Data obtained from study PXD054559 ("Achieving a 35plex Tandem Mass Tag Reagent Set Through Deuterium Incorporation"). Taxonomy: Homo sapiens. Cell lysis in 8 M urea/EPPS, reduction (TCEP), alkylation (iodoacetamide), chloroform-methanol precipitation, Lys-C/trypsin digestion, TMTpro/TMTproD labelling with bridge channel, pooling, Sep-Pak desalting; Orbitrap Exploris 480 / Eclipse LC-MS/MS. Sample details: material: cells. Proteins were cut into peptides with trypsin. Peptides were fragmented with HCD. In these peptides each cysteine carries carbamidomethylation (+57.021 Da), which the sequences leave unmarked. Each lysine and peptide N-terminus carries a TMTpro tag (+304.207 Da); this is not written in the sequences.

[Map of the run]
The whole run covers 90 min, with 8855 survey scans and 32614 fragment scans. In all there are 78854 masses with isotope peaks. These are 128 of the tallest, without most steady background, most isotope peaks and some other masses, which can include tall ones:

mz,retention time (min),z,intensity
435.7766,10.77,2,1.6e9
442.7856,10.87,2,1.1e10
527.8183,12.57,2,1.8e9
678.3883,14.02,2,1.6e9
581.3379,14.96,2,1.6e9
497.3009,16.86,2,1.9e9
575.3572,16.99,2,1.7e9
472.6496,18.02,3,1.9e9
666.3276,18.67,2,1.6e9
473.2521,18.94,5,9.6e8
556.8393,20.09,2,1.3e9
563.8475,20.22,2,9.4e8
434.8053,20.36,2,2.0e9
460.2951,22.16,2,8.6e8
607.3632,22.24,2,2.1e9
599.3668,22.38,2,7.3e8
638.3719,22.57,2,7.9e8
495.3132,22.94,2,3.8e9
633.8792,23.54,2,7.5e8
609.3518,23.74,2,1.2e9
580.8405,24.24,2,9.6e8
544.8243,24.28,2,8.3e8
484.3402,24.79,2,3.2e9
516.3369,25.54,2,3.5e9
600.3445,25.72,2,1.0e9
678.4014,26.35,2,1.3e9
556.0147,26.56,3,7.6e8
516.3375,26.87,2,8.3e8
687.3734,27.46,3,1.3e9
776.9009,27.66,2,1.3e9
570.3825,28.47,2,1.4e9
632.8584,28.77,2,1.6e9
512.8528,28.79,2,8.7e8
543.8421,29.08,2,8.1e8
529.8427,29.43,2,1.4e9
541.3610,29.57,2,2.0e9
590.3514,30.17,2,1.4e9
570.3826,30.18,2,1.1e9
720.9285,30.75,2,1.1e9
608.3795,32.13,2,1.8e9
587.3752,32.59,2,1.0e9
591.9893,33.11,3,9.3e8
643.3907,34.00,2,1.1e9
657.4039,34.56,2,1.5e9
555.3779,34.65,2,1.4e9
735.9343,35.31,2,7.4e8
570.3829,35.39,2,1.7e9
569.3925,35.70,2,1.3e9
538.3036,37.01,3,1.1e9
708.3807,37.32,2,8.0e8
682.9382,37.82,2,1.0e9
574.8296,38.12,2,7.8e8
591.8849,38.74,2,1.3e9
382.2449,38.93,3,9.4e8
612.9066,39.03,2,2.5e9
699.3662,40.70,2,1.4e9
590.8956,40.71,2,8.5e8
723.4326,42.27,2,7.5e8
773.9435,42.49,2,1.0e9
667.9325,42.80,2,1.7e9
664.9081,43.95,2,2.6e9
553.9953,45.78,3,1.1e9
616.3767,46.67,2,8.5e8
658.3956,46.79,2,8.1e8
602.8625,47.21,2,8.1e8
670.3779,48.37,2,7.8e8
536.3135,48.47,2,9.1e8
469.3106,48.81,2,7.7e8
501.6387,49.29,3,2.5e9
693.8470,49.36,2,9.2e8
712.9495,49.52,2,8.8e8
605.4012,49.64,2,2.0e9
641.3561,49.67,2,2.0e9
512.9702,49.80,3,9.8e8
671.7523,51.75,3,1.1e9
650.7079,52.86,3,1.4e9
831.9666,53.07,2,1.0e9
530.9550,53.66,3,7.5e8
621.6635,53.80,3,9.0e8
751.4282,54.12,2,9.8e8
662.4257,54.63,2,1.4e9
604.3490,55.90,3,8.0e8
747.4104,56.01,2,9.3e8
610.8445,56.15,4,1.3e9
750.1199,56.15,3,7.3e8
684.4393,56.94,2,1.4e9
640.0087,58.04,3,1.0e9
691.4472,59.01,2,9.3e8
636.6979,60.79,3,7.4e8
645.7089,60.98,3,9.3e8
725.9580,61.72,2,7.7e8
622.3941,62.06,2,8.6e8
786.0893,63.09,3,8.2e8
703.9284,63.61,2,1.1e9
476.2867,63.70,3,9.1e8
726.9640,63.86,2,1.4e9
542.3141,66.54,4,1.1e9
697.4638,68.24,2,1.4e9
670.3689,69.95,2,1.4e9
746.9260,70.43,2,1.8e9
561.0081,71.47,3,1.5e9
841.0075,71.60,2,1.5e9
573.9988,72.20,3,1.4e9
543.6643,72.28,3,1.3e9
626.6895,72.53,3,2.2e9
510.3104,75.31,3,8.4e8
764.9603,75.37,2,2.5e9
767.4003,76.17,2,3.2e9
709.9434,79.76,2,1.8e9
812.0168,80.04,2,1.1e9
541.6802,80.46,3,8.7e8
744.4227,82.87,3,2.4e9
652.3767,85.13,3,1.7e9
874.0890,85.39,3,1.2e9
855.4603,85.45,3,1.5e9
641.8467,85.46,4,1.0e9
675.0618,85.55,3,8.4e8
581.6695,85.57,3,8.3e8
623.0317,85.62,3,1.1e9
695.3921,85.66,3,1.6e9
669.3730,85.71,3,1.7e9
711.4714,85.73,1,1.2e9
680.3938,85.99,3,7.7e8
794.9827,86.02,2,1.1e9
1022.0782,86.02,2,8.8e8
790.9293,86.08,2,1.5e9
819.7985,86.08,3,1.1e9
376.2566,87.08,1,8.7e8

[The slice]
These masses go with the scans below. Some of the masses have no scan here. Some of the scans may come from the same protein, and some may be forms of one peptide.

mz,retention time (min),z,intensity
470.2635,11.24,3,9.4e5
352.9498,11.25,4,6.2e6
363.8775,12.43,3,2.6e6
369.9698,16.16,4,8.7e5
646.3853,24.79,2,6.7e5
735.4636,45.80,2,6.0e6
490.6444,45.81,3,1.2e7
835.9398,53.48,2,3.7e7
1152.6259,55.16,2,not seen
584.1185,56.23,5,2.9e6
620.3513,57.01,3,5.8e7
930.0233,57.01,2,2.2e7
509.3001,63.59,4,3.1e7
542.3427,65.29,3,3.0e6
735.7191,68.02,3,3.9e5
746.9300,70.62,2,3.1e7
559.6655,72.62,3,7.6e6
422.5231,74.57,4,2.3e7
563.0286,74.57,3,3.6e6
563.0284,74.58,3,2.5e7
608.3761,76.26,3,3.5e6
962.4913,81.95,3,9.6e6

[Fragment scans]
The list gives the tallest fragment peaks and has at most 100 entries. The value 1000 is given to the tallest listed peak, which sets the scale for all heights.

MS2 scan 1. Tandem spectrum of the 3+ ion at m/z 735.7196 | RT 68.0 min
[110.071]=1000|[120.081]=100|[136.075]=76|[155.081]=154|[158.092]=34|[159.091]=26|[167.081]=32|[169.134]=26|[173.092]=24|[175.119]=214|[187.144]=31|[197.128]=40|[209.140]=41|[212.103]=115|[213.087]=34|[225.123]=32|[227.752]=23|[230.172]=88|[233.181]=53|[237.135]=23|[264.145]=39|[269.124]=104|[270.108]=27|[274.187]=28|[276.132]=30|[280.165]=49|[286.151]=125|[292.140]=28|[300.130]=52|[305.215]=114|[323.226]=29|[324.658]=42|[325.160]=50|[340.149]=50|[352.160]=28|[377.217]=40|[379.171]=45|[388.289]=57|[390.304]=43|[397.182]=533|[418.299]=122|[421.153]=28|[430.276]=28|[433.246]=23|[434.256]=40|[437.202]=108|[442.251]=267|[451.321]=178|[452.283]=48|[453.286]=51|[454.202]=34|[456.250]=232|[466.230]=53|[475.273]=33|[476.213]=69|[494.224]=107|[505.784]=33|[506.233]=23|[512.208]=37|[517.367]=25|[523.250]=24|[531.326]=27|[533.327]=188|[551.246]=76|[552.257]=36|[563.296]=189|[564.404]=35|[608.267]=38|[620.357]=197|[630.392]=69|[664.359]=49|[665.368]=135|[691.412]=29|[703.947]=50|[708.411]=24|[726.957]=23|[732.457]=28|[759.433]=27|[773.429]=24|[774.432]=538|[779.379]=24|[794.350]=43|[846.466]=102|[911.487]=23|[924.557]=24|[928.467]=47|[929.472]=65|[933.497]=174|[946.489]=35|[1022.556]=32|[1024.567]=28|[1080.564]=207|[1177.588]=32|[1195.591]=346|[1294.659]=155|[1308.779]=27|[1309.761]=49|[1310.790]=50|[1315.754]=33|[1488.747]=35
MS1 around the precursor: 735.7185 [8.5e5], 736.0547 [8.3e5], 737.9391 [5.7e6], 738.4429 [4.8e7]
Peptide call: IDSPGHVDFSSEVTAALR [confident, 99%]
Source protein: Elongation factor 2 (EEF2, P13639)
Peak annotations: 175.119 y1, 430.276 y4, 531.326 y5, 630.392 y6, 759.433 y7, 846.466 y8, 933.497 y9, 1080.564 y10, 1195.591 y11, 1294.659 y12, 1488.747 y14, 418.299 b1, 533.327 b2, 620.357 b3, 774.432 b5, 911.487 b6, 456.250 b6 2+, 505.784 b7 2+, 563.296 b8 2+, 158.092 y1-NH3, 1177.588 y11-H2O, 779.379 b12-H2O 2+, 390.304 a1, 155.081 internal-PG, 173.092 internal-TA, 209.140 internal-HV-CO, 237.135 internal-HV, 292.140 internal-PGH, 352.160 internal-HVD, 379.171 internal-SPGH, 506.233 internal-PGHVD, 110.071 Imm-H, 120.081 Imm-F, 305.215 whole tag

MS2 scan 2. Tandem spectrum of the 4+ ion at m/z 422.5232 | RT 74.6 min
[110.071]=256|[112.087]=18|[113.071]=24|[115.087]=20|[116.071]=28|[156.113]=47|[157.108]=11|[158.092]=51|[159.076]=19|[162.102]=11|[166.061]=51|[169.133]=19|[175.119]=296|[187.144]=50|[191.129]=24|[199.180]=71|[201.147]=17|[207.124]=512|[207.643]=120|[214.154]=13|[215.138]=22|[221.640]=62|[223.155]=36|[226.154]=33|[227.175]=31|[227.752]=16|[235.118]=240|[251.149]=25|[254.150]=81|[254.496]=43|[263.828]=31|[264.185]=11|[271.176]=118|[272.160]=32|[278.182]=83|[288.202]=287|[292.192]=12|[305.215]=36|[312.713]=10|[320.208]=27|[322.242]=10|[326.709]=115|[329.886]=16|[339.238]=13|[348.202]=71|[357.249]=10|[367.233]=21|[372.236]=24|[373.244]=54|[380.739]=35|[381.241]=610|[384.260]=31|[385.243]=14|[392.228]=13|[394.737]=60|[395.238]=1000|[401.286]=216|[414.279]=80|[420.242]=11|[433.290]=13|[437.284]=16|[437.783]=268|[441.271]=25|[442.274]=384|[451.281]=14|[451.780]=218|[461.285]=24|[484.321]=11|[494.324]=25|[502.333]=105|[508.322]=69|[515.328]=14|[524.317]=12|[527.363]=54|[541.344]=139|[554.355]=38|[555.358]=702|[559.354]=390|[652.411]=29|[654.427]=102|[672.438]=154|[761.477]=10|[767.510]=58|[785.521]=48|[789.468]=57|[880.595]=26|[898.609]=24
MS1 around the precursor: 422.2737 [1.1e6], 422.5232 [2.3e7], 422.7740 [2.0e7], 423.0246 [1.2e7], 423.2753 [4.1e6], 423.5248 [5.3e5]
Peptide call: HLPHILLGTLLR [confident, 99%]
Source protein: HAUS augmin-like complex subunit 5 (HAUS5, O94927)
Peak annotations: 175.119 y1, 288.202 y2, 401.286 y3, 201.147 y3 2+, 502.333 y4, 559.354 y5, 672.438 y6, 785.521 y7, 898.609 y8, 442.274 b1, 221.640 b1 2+, 555.358 b2, 278.182 b2 2+, 652.411 b3, 326.709 b3 2+, 789.468 b4, 395.238 b4 2+, 263.828 b4 3+, 451.780 b5 2+, 508.322 b6 2+, 157.108 y1-H2O, 158.092 y1-NH3, 271.176 y2-NH3, 384.260 y3-NH3, 484.321 y4-H2O, 541.344 y5-H2O, 654.427 y6-H2O, 767.510 y7-H2O, 880.595 y8-H2O, 414.279 a1, 527.363 a2, 761.477 a4, 159.076 internal-GT, 187.144 internal-TL-CO, 199.180 internal-IL-CO, 207.124 internal-PH-CO, 215.138 internal-TL, 223.155 internal-HI-CO, 227.175 internal-IL, 235.118 internal-PH, 251.149 internal-HI, 254.150 internal-LGT-H2O, 272.160 internal-LGT, 348.202 internal-LPH, 385.243 internal-LLGT, 461.285 internal-LPHI, 110.071 Imm-H, 112.087 Imm-R-NH3, 305.215 whole tag

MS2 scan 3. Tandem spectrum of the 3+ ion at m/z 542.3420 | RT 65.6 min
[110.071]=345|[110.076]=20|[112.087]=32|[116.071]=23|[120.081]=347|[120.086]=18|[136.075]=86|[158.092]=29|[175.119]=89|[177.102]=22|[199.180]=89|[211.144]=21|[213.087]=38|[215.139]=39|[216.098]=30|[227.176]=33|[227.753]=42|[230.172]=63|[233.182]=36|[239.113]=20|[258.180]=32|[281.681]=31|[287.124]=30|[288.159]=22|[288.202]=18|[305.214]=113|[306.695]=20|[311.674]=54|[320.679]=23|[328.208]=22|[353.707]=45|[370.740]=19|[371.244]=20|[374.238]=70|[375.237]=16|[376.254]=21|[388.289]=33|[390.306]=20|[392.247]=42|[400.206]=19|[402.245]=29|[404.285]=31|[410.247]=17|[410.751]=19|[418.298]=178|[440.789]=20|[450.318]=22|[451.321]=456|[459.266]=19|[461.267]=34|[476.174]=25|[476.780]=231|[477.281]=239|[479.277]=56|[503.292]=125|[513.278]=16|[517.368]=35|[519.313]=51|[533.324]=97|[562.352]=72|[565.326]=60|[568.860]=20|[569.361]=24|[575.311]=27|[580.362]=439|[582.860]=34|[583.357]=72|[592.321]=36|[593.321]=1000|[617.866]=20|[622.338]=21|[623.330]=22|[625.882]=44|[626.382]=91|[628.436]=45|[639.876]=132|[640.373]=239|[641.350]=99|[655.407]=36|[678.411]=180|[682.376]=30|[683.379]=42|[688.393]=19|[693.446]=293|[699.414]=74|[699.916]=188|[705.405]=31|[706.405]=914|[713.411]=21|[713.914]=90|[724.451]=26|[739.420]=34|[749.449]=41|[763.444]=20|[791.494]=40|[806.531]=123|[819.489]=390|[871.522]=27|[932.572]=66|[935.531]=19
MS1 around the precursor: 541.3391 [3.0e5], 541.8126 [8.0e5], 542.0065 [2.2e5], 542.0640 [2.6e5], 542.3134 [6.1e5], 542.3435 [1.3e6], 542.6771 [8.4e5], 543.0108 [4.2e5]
Peptide call: SSNILLLEK [confident, 99%]
Source protein: Mitogen-activated protein kinase kinase kinase 21 (MAP3K21, Q5TCX8)
Peak annotations: 451.321 y1, 580.362 y2, 693.446 y3, 806.531 y4, 392.247 b1, 479.277 b2, 593.321 b3, 706.405 b4, 819.489 b5, 932.572 b6, 562.352 y2-H2O, 281.681 y2-H2O 2+, 461.267 b2-H2O, 575.311 b3-H2O, 688.393 b4-H2O, 565.326 a3, 678.411 a4, 791.494 a5, 199.180 internal-IL-CO, 227.176 internal-IL, 305.214 whole tag

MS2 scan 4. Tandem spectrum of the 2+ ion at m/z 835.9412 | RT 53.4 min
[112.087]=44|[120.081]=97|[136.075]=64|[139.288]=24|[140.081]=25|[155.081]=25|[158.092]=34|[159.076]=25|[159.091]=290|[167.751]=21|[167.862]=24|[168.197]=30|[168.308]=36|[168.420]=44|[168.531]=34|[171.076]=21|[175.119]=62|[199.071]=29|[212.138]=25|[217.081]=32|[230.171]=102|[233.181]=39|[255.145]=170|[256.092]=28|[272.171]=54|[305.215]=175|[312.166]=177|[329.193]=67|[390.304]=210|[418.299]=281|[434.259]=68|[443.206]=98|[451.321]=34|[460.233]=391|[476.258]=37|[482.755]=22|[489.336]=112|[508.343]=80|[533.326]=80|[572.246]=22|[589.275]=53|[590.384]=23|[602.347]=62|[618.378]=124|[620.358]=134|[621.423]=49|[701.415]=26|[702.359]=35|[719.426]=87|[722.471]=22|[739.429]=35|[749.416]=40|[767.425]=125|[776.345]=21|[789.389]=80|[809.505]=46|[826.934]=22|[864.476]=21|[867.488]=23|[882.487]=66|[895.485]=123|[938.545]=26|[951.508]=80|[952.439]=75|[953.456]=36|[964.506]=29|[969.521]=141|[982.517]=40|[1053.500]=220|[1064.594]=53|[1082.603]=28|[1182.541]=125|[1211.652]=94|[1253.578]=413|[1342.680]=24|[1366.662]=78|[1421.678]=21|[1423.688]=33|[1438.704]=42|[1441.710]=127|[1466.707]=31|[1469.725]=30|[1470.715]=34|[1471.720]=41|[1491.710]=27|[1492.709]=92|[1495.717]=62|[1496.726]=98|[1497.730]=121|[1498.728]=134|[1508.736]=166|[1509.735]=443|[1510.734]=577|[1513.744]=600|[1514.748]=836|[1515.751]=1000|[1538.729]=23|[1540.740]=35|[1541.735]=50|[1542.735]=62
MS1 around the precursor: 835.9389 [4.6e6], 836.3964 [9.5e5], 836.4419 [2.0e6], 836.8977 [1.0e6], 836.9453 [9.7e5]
Peptide call: IAETYSIEMGPR [confident, 99%]
Source protein: Sorting nexin-33 (SNX33, Q8WV41)
Peak annotations: 175.119 y1, 272.171 y2, 329.193 y3, 460.233 y4, 589.275 y5, 702.359 y6, 789.389 y7, 1053.500 y9, 1182.541 y10, 1253.578 y11, 418.299 b1, 489.336 b2, 618.378 b3, 719.426 b4, 882.487 b5, 969.521 b6, 1082.603 b7, 1211.652 b8, 1342.680 b9, 158.092 y1-NH3, 255.145 y2-NH3, 312.166 y3-NH3, 443.206 y4-NH3, 572.246 y5-NH3, 701.415 b4-H2O, 864.476 b5-H2O, 951.508 b6-H2O, 1064.594 b7-H2O, 390.304 a1, 590.384 a3, 826.934 parent-H2O 2+, 112.087 Imm-R-NH3, 136.075 Imm-Y, 305.215 whole tag

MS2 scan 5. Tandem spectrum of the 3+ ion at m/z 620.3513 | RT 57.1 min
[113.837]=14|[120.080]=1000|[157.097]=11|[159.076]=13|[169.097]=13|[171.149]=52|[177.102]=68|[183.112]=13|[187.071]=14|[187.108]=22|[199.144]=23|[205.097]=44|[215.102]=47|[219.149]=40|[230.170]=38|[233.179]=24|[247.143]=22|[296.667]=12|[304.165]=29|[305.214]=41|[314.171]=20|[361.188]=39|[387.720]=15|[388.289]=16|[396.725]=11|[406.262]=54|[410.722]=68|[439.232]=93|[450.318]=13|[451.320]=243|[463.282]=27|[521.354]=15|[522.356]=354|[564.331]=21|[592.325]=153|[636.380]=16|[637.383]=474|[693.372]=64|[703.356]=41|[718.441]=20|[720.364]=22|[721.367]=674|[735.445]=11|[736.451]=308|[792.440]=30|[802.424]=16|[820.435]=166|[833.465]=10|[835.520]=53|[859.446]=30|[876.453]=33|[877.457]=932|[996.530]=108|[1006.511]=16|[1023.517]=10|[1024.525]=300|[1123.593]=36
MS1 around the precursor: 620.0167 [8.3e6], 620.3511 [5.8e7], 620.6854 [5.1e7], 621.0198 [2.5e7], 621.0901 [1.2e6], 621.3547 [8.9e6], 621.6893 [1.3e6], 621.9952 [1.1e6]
Peptide call: TGEEVGFVVDAK [confident, 99%]
Source protein: Filamin-B (FLNB, O75369)
Peak annotations: 451.320 y1, 522.356 y2, 637.383 y3, 736.451 y4, 835.520 y5, 406.262 b1, 463.282 b2, 592.325 b3, 721.367 b4, 820.435 b5, 877.457 b6, 1024.525 b7, 1123.593 b8, 718.441 y4-H2O, 703.356 b4-H2O, 802.424 b5-H2O, 859.446 b6-H2O, 1006.511 b7-H2O, 564.331 a3, 693.372 a4, 792.440 a5, 996.530 a7, 157.097 internal-VG, 159.076 internal-GE-CO, 171.149 internal-VV-CO, 177.102 internal-GF-CO, 187.071 internal-GE, 187.108 internal-VD-CO, 199.144 internal-VV, 205.097 internal-GF, 215.102 internal-VD, 219.149 internal-FV-CO, 247.143 internal-FV, 304.165 internal-VGF, 314.171 internal-VVD, 120.080 Imm-F, 305.214 whole tag

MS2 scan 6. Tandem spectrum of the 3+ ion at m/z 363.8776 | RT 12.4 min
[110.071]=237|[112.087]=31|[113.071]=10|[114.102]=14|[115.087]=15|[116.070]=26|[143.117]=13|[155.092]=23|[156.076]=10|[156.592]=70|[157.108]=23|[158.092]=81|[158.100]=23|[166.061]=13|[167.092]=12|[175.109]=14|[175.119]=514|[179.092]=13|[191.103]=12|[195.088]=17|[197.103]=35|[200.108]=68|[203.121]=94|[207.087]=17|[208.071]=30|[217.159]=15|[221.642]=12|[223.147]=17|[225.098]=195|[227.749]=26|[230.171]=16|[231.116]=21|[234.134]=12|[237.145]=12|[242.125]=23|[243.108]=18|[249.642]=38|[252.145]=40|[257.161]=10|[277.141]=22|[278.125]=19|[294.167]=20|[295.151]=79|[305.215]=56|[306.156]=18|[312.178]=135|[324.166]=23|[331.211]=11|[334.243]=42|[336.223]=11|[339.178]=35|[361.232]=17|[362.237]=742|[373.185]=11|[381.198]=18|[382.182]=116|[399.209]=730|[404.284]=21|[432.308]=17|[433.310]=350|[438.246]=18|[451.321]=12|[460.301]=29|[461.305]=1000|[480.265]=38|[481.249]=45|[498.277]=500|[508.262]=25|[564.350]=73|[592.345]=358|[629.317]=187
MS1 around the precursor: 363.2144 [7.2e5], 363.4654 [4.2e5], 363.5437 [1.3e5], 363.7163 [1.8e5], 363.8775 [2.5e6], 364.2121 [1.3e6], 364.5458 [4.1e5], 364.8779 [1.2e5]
Peptide call: GVMVSHR [confident, 99%]
Source protein: Alpha-enolase (ENO1, P06733) (or a close relative)
Peak annotations: 175.119 y1, 312.178 y2, 156.592 y2 2+, 399.209 y3, 200.108 y3 2+, 498.277 y4, 249.642 y4 2+, 629.317 y5, 362.237 b1, 461.305 b2, 592.345 b3, 157.108 y1-H2O, 158.092 y1-NH3, 294.167 y2-H2O, 295.151 y2-NH3, 381.198 y3-H2O, 382.182 y3-NH3, 191.103 y3-H2O 2+, 480.265 y4-H2O, 481.249 y4-NH3, 306.156 y5-H2O 2+, 334.243 a1, 433.310 a2, 564.350 a3, 197.103 internal-SH-CO, 203.121 internal-VM-CO, 207.087 internal-SH-H2O, 225.098 internal-SH, 231.116 internal-VM, 324.166 internal-VSH, 110.071 Imm-H, 112.087 Imm-R-NH3, 305.215 whole tag

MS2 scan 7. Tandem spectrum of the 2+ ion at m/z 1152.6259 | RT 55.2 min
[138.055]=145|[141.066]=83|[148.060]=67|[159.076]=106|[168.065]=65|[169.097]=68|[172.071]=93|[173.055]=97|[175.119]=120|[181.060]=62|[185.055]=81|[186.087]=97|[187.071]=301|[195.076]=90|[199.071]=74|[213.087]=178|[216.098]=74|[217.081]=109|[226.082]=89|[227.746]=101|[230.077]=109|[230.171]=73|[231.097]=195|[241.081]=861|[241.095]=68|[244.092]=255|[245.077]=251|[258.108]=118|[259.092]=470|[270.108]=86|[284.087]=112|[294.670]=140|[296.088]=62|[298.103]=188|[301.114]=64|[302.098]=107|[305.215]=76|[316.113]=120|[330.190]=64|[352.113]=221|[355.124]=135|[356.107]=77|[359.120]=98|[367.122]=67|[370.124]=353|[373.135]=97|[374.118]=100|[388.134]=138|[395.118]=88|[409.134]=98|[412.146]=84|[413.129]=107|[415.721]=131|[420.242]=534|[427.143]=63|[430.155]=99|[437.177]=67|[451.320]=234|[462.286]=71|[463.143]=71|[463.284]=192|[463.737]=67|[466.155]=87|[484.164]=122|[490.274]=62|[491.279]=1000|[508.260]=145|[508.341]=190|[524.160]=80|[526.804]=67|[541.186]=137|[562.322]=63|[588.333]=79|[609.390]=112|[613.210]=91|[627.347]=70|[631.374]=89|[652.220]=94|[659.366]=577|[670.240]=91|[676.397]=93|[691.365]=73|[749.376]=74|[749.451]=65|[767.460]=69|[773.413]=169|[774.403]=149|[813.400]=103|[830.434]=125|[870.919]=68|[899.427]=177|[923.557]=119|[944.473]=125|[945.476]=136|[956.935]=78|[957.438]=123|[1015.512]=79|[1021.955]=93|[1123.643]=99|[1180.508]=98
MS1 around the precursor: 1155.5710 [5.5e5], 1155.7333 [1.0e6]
Peptide call: none found

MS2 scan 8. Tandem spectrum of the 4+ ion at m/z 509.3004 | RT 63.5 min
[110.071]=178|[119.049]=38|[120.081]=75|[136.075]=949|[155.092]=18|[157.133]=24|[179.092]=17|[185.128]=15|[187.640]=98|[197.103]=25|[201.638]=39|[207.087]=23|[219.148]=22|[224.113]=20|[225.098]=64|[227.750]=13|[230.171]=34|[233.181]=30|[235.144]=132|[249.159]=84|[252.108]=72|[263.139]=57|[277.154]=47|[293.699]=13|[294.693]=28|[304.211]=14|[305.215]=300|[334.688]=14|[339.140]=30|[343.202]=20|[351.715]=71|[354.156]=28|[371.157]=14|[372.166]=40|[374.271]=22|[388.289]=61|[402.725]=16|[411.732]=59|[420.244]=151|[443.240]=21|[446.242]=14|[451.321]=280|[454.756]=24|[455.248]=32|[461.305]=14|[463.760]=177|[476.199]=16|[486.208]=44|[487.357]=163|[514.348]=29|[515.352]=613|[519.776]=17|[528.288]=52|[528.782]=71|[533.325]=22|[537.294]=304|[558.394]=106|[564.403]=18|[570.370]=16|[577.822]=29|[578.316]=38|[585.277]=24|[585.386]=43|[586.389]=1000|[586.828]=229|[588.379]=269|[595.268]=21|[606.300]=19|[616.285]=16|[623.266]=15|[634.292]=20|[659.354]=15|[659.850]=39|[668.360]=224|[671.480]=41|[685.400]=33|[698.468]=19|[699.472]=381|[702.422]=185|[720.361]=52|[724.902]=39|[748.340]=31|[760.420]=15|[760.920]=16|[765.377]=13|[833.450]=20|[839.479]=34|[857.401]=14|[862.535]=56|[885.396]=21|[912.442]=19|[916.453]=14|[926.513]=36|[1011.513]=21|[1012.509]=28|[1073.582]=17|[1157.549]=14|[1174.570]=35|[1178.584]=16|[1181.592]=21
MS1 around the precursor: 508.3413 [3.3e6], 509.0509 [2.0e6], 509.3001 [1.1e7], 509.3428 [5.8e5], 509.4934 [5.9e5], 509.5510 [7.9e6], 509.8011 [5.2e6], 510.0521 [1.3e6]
Peptide call: PLALYVFSHNHK [confident, 99%]
Source protein: Aldehyde dehydrogenase family 3 member A2 (ALDH3A2, P51648)
Peak annotations: 451.321 y1, 588.379 y2, 294.693 y2 2+, 702.422 y3, 351.715 y3 2+, 839.479 y4, 420.244 y4 2+, 926.513 y5, 463.760 y5 2+, 1073.582 y6, 537.294 y6 2+, 586.828 y7 2+, 668.360 y8 2+, 724.902 y9 2+, 760.420 y10 2+, 515.352 b2, 586.389 b3, 699.472 b4, 862.535 b5, 570.370 y2-H2O, 685.400 y3-NH3, 343.202 y3-NH3 2+, 411.732 y4-NH3 2+, 454.756 y5-H2O 2+, 455.248 y5-NH3 2+, 528.288 y6-H2O 2+, 528.782 y6-NH3 2+, 577.822 y7-H2O 2+, 578.316 y7-NH3 2+, 659.354 y8-H2O 2+, 659.850 y8-NH3 2+, 374.271 a1, 487.357 a2, 558.394 a3, 671.480 a4, 157.133 internal-LA-CO, 185.128 internal-LA, 197.103 internal-SH-CO, 207.087 internal-SH-H2O, 224.113 internal-HN-CO, 225.098 internal-SH, 235.144 internal-YV-CO, 249.159 internal-LY-CO, 252.108 internal-HN, 263.139 internal-YV, 277.154 internal-LY, 339.140 internal-SHN, 354.156 internal-FSH-H2O, 372.166 internal-FSH, 476.199 internal-SHNH, 486.208 internal-FSHN, 110.071 Imm-H, 120.081 Imm-F, 136.075 Imm-Y, 305.215 whole tag, 760.920 y10 2+ iso1

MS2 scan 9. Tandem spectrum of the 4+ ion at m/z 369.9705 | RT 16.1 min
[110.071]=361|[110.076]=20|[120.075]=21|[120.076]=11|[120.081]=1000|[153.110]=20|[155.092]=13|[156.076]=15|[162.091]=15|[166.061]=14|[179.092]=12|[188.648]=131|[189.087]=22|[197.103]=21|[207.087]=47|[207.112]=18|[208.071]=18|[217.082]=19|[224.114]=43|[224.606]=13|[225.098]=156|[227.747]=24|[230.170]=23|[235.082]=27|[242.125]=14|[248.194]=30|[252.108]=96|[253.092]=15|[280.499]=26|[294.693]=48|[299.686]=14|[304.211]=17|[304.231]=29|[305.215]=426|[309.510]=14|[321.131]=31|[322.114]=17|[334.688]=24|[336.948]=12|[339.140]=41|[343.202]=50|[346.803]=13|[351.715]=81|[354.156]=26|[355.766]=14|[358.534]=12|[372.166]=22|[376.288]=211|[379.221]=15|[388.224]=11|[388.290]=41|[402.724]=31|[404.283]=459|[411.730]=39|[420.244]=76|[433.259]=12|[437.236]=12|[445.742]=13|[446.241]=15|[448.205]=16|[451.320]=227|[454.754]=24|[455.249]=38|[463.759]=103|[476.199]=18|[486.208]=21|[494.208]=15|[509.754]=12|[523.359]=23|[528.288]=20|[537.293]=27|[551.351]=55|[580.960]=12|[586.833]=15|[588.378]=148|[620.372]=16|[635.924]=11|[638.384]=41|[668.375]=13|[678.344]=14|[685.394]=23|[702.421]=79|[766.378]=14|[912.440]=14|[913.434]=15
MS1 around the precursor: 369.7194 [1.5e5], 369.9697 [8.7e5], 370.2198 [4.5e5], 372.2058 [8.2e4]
Compared with scan 8, this peptide measures about 557.32 Da lighter. Shared peaks include scan 8's y1, y2, y2 2+, y3, y3 2+, y4 2+, y5 2+ and y6 2+.
Peptide call: VFSHNHK [confident, 99%]
Source protein: Aldehyde dehydrogenase family 3 member A2 (ALDH3A2, P51648)
Peak annotations: 451.320 y1, 588.378 y2, 294.693 y2 2+, 702.421 y3, 351.715 y3 2+, 420.244 y4 2+, 280.499 y4 3+, 463.759 y5 2+, 309.510 y5 3+, 537.293 y6 2+, 358.534 y6 3+, 404.283 b1, 551.351 b2, 638.384 b3, 388.224 b4 2+, 685.394 y3-NH3, 343.202 y3-NH3 2+, 411.730 y4-NH3 2+, 454.754 y5-H2O 2+, 455.249 y5-NH3 2+, 528.288 y6-H2O 2+, 620.372 b3-H2O, 379.221 b4-H2O 2+, 376.288 a1, 523.359 a2, 197.103 internal-SH-CO, 207.087 internal-SH-H2O, 224.114 internal-HN-CO, 225.098 internal-SH, 252.108 internal-HN, 321.131 internal-SHN-H2O, 339.140 internal-SHN, 354.156 internal-FSH-H2O, 372.166 internal-FSH, 476.199 internal-SHNH, 486.208 internal-FSHN, 110.071 Imm-H, 120.081 Imm-F, 305.215 whole tag

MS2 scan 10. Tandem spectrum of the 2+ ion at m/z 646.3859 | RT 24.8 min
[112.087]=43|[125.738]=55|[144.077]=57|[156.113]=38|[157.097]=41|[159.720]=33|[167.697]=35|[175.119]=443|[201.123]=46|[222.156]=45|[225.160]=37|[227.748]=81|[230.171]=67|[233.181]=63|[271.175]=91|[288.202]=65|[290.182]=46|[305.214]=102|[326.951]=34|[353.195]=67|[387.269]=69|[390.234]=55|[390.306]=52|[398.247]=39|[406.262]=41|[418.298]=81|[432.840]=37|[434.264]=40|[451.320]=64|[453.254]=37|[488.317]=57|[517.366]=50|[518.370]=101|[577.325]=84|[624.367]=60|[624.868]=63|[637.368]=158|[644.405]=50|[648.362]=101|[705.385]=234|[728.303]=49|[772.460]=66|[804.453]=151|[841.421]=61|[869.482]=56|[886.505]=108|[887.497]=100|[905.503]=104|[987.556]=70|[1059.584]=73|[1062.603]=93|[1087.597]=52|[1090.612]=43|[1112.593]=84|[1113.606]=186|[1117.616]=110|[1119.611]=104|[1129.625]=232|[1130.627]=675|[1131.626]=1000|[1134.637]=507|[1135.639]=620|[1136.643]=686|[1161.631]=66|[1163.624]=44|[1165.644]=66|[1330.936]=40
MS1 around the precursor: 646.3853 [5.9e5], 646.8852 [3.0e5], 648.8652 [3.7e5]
Peptide call: TNGAGVTVLR [confident, 99%]
Source protein: F-box only protein 28 (FBXO28, Q9NVF7)
Peak annotations: 175.119 y1, 288.202 y2, 387.269 y3, 488.317 y4, 644.405 y6, 772.460 y8, 886.505 y9, 406.262 b1, 577.325 b3, 648.362 b4, 705.385 b5, 804.453 b6, 905.503 b7, 271.175 y2-NH3, 869.482 y9-NH3, 887.497 b7-H2O, 987.556 b8-NH3, 637.368 parent-H2O 2+, 112.087 Imm-R-NH3, 305.214 whole tag

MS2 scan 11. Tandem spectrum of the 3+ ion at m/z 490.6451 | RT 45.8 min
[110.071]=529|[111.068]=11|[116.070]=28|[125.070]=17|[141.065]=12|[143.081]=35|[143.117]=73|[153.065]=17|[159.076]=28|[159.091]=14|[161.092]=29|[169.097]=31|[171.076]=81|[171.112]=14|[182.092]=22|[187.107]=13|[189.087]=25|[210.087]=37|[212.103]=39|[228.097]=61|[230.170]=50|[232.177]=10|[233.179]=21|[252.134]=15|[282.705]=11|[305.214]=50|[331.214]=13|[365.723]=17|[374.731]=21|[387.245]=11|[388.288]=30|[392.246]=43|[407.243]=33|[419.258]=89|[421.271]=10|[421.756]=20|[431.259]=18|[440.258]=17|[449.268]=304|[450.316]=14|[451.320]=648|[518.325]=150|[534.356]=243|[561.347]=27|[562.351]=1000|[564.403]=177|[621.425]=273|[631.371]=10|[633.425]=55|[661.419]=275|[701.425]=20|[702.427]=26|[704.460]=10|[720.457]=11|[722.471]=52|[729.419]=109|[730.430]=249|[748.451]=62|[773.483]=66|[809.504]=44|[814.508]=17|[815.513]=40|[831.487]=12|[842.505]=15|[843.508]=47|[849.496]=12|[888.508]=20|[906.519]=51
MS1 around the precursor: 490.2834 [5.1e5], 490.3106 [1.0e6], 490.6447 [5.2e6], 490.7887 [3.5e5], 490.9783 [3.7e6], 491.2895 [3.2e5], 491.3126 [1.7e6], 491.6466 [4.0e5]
Peptide call: SGLVSTGLK [confident, 99%]
Source protein: Elongation factor 2 (EEF2, P13639)
Peak annotations: 451.320 y1, 564.403 y2, 282.705 y2 2+, 621.425 y3, 722.471 y4, 809.504 y5, 392.246 b1, 449.268 b2, 562.351 b3, 661.419 b4, 748.451 b5, 849.496 b6, 906.519 b7, 704.460 y4-H2O, 431.259 b2-H2O, 831.487 b6-H2O, 888.508 b7-H2O, 421.271 a2, 534.356 a3, 633.425 a4, 720.457 a5, 141.065 internal-TG-H2O, 143.117 internal-GL-CO, 159.076 internal-TG, 161.092 internal-ST-CO, 169.097 internal-VS-H2O, 171.076 internal-ST-H2O, 171.112 internal-GL, 187.107 internal-VS, 189.087 internal-ST, 305.214 whole tag

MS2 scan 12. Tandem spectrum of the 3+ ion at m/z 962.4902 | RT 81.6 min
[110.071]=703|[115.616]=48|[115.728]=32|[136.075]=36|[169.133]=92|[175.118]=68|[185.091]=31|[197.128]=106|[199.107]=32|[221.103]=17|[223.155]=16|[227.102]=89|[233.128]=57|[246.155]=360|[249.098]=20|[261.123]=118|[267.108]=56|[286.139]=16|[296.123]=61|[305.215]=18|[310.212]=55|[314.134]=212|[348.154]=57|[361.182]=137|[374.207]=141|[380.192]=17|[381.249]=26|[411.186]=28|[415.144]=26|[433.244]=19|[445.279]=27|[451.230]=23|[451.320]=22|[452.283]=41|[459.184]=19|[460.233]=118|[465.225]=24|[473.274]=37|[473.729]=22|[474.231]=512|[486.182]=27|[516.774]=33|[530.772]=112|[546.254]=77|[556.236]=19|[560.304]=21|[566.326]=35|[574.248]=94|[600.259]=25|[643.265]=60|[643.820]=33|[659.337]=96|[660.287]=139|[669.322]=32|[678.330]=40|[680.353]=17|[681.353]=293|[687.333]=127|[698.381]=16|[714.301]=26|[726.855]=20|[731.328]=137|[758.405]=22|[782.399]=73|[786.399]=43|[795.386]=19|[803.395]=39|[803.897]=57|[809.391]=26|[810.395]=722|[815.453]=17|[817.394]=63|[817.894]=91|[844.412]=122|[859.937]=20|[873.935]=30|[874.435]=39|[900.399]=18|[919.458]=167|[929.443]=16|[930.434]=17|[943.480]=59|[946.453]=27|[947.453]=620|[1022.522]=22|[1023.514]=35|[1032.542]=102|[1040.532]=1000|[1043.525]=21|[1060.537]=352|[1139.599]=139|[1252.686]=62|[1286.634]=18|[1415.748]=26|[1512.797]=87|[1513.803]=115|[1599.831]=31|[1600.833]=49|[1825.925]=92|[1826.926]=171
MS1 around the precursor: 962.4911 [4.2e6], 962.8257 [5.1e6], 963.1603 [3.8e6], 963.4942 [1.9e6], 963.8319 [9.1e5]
Peptide call: FNDEHIPESPYLVPVIAPSDDAR [confident, 99%]
Source protein: Filamin-B (FLNB, O75369)
Peak annotations: 175.118 y1, 246.155 y2, 361.182 y3, 660.287 y6, 731.328 y7, 844.412 y8, 943.480 y9, 1040.532 y10, 1139.599 y11, 1252.686 y12, 1415.748 y13, 1512.797 y14, 1599.831 y15, 1825.925 y17, 452.283 b1, 566.326 b2, 681.353 b3, 810.395 b4, 947.453 b5, 474.231 b5 2+, 1060.537 b6, 530.772 b6 2+, 1286.634 b8, 643.820 b8 2+, 687.333 b9 2+, 817.394 b11 2+, 873.935 b12 2+, 459.184 y4-NH3, 643.265 y6-NH3, 714.301 y7-NH3, 1022.522 y10-H2O, 1023.514 y10-NH3, 929.443 b5-H2O, 930.434 b5-NH3, 465.225 b5-H2O 2+, 678.330 b9-H2O 2+, 726.855 b10-H2O 2+, 782.399 a4, 919.458 a5, 1032.542 a6, 169.133 internal-VP-CO, 185.091 internal-SP, 197.128 internal-VP, 199.107 internal-PE-CO, 227.102 internal-PE, 233.128 internal-PY-CO, 249.098 internal-EH-H2O, 261.123 internal-PY, 267.108 internal-EH, 296.123 internal-PES-H2O, 310.212 internal-LVP, 314.134 internal-PES, 348.154 internal-SPY, 374.207 internal-PYL, 380.192 internal-EHI, 381.249 internal-PVIA, 411.186 internal-PESP, 415.144 internal-PSDD, 473.274 internal-PYLV, 486.182 internal-PSDDA, 574.248 internal-PESPY, 110.071 Imm-H, 136.075 Imm-Y, 305.215 whole tag, 817.894 b11 2+ iso1, 874.435 b12 2+ iso1, 1513.803 y14 iso1, 1600.833 y15 iso1, 1826.926 y17 iso1

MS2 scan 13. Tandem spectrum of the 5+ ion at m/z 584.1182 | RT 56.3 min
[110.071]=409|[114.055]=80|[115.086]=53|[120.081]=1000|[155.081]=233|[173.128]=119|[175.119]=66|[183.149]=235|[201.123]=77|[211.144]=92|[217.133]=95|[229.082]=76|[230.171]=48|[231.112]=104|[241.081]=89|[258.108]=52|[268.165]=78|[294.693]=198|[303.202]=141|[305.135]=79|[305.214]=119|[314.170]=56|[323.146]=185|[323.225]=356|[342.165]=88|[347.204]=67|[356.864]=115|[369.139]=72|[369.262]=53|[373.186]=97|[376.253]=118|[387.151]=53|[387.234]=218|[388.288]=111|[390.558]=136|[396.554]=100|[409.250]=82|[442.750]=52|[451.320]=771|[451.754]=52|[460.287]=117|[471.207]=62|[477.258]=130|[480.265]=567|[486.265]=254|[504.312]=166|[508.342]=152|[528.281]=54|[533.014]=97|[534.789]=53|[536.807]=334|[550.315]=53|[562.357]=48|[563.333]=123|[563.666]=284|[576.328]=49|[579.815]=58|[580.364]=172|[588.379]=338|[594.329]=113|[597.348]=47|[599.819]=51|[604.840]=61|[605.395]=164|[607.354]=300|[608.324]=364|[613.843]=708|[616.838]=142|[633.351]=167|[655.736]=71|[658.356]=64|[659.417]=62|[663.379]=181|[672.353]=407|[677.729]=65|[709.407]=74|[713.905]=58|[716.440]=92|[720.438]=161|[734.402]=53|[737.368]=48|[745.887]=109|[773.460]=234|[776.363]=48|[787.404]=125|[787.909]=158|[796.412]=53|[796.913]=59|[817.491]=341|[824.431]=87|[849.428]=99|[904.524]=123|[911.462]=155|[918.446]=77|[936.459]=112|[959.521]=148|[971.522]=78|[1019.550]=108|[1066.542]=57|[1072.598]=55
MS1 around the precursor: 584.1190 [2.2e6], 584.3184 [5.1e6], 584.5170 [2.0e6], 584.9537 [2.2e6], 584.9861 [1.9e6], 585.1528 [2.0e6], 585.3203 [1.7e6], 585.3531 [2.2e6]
Peptide call: GQHVTGSPFQFTVGPLGEGGAHK [confident, 99%]
Source protein: Filamin-B (FLNB, O75369)
Peak annotations: 451.320 y1, 588.379 y2, 294.693 y2 2+, 659.417 y3, 716.440 y4, 773.460 y5, 387.234 y5 2+, 451.754 y6 2+, 959.521 y7, 480.265 y7 2+, 1072.598 y8, 536.807 y8 2+, 390.558 y9 3+, 613.843 y10 2+, 663.379 y11 2+, 713.905 y12 2+, 442.750 b6 2+, 971.522 b7, 486.265 b7 2+, 534.789 b8 2+, 608.324 b9 2+, 672.353 b10 2+, 745.887 b11 2+, 796.412 b12 2+, 576.328 y9-H2O 2+, 604.840 y10-H2O 2+, 477.258 b7-H2O 2+, 599.819 b9-NH3 2+, 737.368 b11-NH3 2+, 787.404 b12-H2O 2+, 155.081 internal-GP, 173.128 internal-VT-CO, 183.149 internal-PL-CO, 201.123 internal-VT, 211.144 internal-PL, 268.165 internal-GPL, 323.146 internal-GGAH, 373.186 internal-PFQ, 110.071 Imm-H, 120.081 Imm-F, 305.214 whole tag, 787.909 b12-H2O 2+ iso1, 796.913 b12 2+ iso1

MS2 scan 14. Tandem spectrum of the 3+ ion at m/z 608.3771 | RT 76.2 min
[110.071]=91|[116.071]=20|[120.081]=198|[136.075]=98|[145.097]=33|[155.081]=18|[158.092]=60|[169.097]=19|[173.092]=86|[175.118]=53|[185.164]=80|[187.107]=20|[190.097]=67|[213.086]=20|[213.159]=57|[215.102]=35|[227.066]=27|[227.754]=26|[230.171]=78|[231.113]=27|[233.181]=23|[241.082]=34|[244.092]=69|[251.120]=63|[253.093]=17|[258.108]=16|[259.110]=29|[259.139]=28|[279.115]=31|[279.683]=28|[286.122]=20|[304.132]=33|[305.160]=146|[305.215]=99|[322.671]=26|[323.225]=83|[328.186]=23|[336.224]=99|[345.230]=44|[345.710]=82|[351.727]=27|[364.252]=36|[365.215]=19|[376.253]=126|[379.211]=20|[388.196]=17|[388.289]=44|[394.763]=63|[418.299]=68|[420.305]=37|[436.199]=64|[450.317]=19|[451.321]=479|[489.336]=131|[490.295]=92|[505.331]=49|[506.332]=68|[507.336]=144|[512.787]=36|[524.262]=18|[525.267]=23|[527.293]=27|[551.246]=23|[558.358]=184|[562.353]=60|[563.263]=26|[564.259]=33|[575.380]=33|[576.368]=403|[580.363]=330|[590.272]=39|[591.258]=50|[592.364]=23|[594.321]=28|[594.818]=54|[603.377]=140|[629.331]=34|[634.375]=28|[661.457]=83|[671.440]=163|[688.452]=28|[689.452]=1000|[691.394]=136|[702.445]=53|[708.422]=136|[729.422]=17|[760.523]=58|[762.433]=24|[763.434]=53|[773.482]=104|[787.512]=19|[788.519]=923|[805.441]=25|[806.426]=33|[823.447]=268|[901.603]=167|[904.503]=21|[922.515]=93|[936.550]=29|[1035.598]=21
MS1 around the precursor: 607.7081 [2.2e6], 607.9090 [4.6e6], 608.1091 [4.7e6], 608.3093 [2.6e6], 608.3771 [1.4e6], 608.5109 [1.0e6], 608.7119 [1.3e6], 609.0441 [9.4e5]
Peptide call: ALSLVIVDQEK [confident, 99%]
Source protein: Structure-specific endonuclease subunit EME1 (EME1, Q96AY2)
Peak annotations: 451.321 y1, 580.363 y2, 708.422 y3, 823.447 y4, 922.515 y5, 1035.598 y6, 376.253 b1, 489.336 b2, 576.368 b3, 689.452 b4, 788.519 b5, 901.603 b6, 562.353 y2-H2O, 691.394 y3-NH3, 345.710 y3-H2O 2+, 805.441 y4-H2O, 806.426 y4-NH3, 904.503 y5-H2O, 558.358 b3-H2O, 671.440 b4-H2O, 661.457 a4, 760.523 a5, 185.164 internal-LV-CO, 187.107 internal-VD-CO, 213.159 internal-LV, 215.102 internal-VD, 244.092 internal-DQ, 258.108 internal-QE, 328.186 internal-IVD, 305.215 whole tag

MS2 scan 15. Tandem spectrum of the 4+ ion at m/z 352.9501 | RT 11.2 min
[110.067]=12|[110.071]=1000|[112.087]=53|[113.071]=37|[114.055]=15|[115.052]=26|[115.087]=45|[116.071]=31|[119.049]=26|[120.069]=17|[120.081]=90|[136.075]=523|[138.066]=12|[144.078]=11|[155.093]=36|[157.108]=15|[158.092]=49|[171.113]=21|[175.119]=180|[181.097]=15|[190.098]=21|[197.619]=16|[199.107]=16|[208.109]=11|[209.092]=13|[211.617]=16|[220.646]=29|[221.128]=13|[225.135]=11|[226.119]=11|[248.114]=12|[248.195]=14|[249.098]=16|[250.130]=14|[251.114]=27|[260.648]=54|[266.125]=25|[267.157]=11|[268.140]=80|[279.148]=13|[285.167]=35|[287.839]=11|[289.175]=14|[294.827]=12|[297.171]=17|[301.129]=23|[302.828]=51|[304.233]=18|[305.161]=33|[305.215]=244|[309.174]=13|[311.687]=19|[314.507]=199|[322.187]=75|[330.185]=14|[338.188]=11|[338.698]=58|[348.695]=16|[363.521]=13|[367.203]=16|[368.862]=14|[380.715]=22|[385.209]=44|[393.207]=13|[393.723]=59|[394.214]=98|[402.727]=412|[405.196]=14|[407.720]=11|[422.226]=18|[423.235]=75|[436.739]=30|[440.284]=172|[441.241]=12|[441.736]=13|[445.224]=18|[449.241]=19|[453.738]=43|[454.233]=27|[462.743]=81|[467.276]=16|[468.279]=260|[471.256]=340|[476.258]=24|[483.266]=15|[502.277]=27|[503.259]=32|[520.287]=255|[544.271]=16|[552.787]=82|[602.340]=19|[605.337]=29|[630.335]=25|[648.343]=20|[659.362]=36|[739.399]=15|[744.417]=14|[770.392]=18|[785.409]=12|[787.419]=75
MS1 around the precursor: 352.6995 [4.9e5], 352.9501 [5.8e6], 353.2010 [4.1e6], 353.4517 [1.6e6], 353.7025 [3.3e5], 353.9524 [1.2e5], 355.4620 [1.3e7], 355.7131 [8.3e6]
Peptide call: YHQRPTFR [confident, 99%]
Source protein: Filamin-B (FLNB, O75369)
Peak annotations: 175.119 y1, 322.187 y2, 423.235 y3, 520.287 y4, 260.648 y4 2+, 338.698 y5 2+, 402.727 y6 2+, 471.256 y7 2+, 314.507 y7 3+, 468.279 b1, 605.337 b2, 367.203 b3 2+, 297.171 b4 3+, 157.108 y1-H2O, 158.092 y1-NH3, 305.161 y2-NH3, 502.277 y4-H2O, 503.259 y4-NH3, 659.362 y5-NH3, 330.185 y5-NH3 2+, 787.419 y6-NH3, 393.723 y6-H2O 2+, 394.214 y6-NH3 2+, 462.743 y7-NH3 2+, 436.739 b4-NH3 2+, 440.284 a1, 348.695 parent-NH3 4+, 171.113 internal-PT-CO, 181.097 internal-PT-H2O, 199.107 internal-PT, 266.125 internal-HQ, 285.167 internal-QR, 422.226 internal-HQR, 483.266 internal-QRPT, 110.071 Imm-H, 112.087 Imm-R-NH3, 120.081 Imm-F, 136.075 Imm-Y, 305.215 whole tag

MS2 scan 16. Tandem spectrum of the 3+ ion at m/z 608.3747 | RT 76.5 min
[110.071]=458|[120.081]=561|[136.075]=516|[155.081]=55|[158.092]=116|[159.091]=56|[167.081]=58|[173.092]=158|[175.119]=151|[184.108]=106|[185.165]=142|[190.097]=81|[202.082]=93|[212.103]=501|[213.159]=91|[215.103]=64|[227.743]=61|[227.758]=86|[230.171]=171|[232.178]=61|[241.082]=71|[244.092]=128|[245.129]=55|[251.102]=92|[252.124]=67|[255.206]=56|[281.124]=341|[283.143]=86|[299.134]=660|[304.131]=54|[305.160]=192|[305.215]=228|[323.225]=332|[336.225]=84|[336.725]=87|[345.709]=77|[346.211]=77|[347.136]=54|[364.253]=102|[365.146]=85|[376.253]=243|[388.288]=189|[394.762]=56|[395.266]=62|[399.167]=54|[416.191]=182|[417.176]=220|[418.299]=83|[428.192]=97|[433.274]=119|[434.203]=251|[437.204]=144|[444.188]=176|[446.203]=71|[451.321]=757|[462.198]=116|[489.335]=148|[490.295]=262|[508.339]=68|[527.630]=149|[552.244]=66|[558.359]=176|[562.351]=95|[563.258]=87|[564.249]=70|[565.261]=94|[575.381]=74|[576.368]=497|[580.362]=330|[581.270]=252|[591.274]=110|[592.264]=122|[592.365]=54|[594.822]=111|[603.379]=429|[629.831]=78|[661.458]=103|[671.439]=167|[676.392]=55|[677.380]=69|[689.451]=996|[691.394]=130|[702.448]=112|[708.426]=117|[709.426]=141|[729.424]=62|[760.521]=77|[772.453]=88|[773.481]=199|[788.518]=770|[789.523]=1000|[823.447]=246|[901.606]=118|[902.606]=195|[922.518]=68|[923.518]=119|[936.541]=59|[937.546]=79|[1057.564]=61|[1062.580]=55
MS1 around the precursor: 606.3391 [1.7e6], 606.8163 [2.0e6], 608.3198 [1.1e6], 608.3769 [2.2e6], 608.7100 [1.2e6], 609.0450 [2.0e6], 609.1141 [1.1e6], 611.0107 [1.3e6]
Same precursor as scan 14 and at about the same time. The peaks in common include scan 14's b4, b5, b6, y1, y2, y3, y4 and y5.
Peptide call: ALSLVIVDQEK [confident, 99%]
Source protein: Structure-specific endonuclease subunit EME1 (EME1, Q96AY2)
Peak annotations: 451.321 y1, 580.362 y2, 708.426 y3, 823.447 y4, 922.518 y5, 376.253 b1, 489.335 b2, 576.368 b3, 689.451 b4, 788.518 b5, 901.606 b6, 562.351 y2-H2O, 691.394 y3-NH3, 345.709 y3-H2O 2+, 558.359 b3-H2O, 671.439 b4-H2O, 661.458 a4, 760.521 a5, 305.215 whole tag

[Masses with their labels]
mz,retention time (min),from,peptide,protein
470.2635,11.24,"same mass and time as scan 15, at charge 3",YHQRPTFR,FLNB
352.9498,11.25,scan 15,YHQRPTFR,FLNB
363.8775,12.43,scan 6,GVMVSHR,ENO1 (or a close relative)
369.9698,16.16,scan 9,VFSHNHK,ALDH3A2
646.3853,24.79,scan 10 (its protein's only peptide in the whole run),TNGAGVTVLR,FBXO28 (rests on one peptide)
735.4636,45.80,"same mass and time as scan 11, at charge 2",SGLVSTGLK,EEF2
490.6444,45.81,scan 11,SGLVSTGLK,EEF2
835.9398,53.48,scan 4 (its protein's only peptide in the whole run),IAETYSIEMGPR,SNX33 (rests on one peptide)
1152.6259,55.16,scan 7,unknown,-
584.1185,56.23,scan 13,GQHVTGSPFQFTVGPLGEGGAHK,FLNB
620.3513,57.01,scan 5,TGEEVGFVVDAK,FLNB
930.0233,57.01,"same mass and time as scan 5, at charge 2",TGEEVGFVVDAK,FLNB
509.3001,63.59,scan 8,PLALYVFSHNHK,ALDH3A2
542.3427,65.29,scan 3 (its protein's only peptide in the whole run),SSNILLLEK,MAP3K21 (rests on one peptide)
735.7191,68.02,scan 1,IDSPGHVDFSSEVTAALR,EEF2
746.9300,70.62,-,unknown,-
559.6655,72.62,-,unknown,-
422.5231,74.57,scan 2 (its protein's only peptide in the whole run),HLPHILLGTLLR,HAUS5 (rests on one peptide)
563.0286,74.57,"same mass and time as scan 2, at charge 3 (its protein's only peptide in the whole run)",HLPHILLGTLLR,HAUS5 (rests on one peptide)
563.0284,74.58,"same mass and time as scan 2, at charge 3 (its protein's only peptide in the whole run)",HLPHILLGTLLR,HAUS5 (rests on one peptide)
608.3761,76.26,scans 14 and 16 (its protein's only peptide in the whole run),ALSLVIVDQEK,EME1 (rests on one peptide)
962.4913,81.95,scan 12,FNDEHIPESPYLVPVIAPSDDAR,FLNB

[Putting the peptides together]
- Scans 1 and 11: 2 peptides of Elongation factor 2 (EEF2, P13639). These scans cover residues 103-120 and 418-426 of its 858 residues.
- Scans 5, 12, 13 and 15: 4 peptides of Filamin-B (FLNB, O75369). These scans cover residues 66-73, 1630-1641, 2173-2195 and 2266-2288 of its 2602 residues.
- Scans 8 and 9: 2 peptides of Aldehyde dehydrogenase family 3 member A2 (ALDH3A2, P51648). These scans cover residues 358-369 of its 485 residues.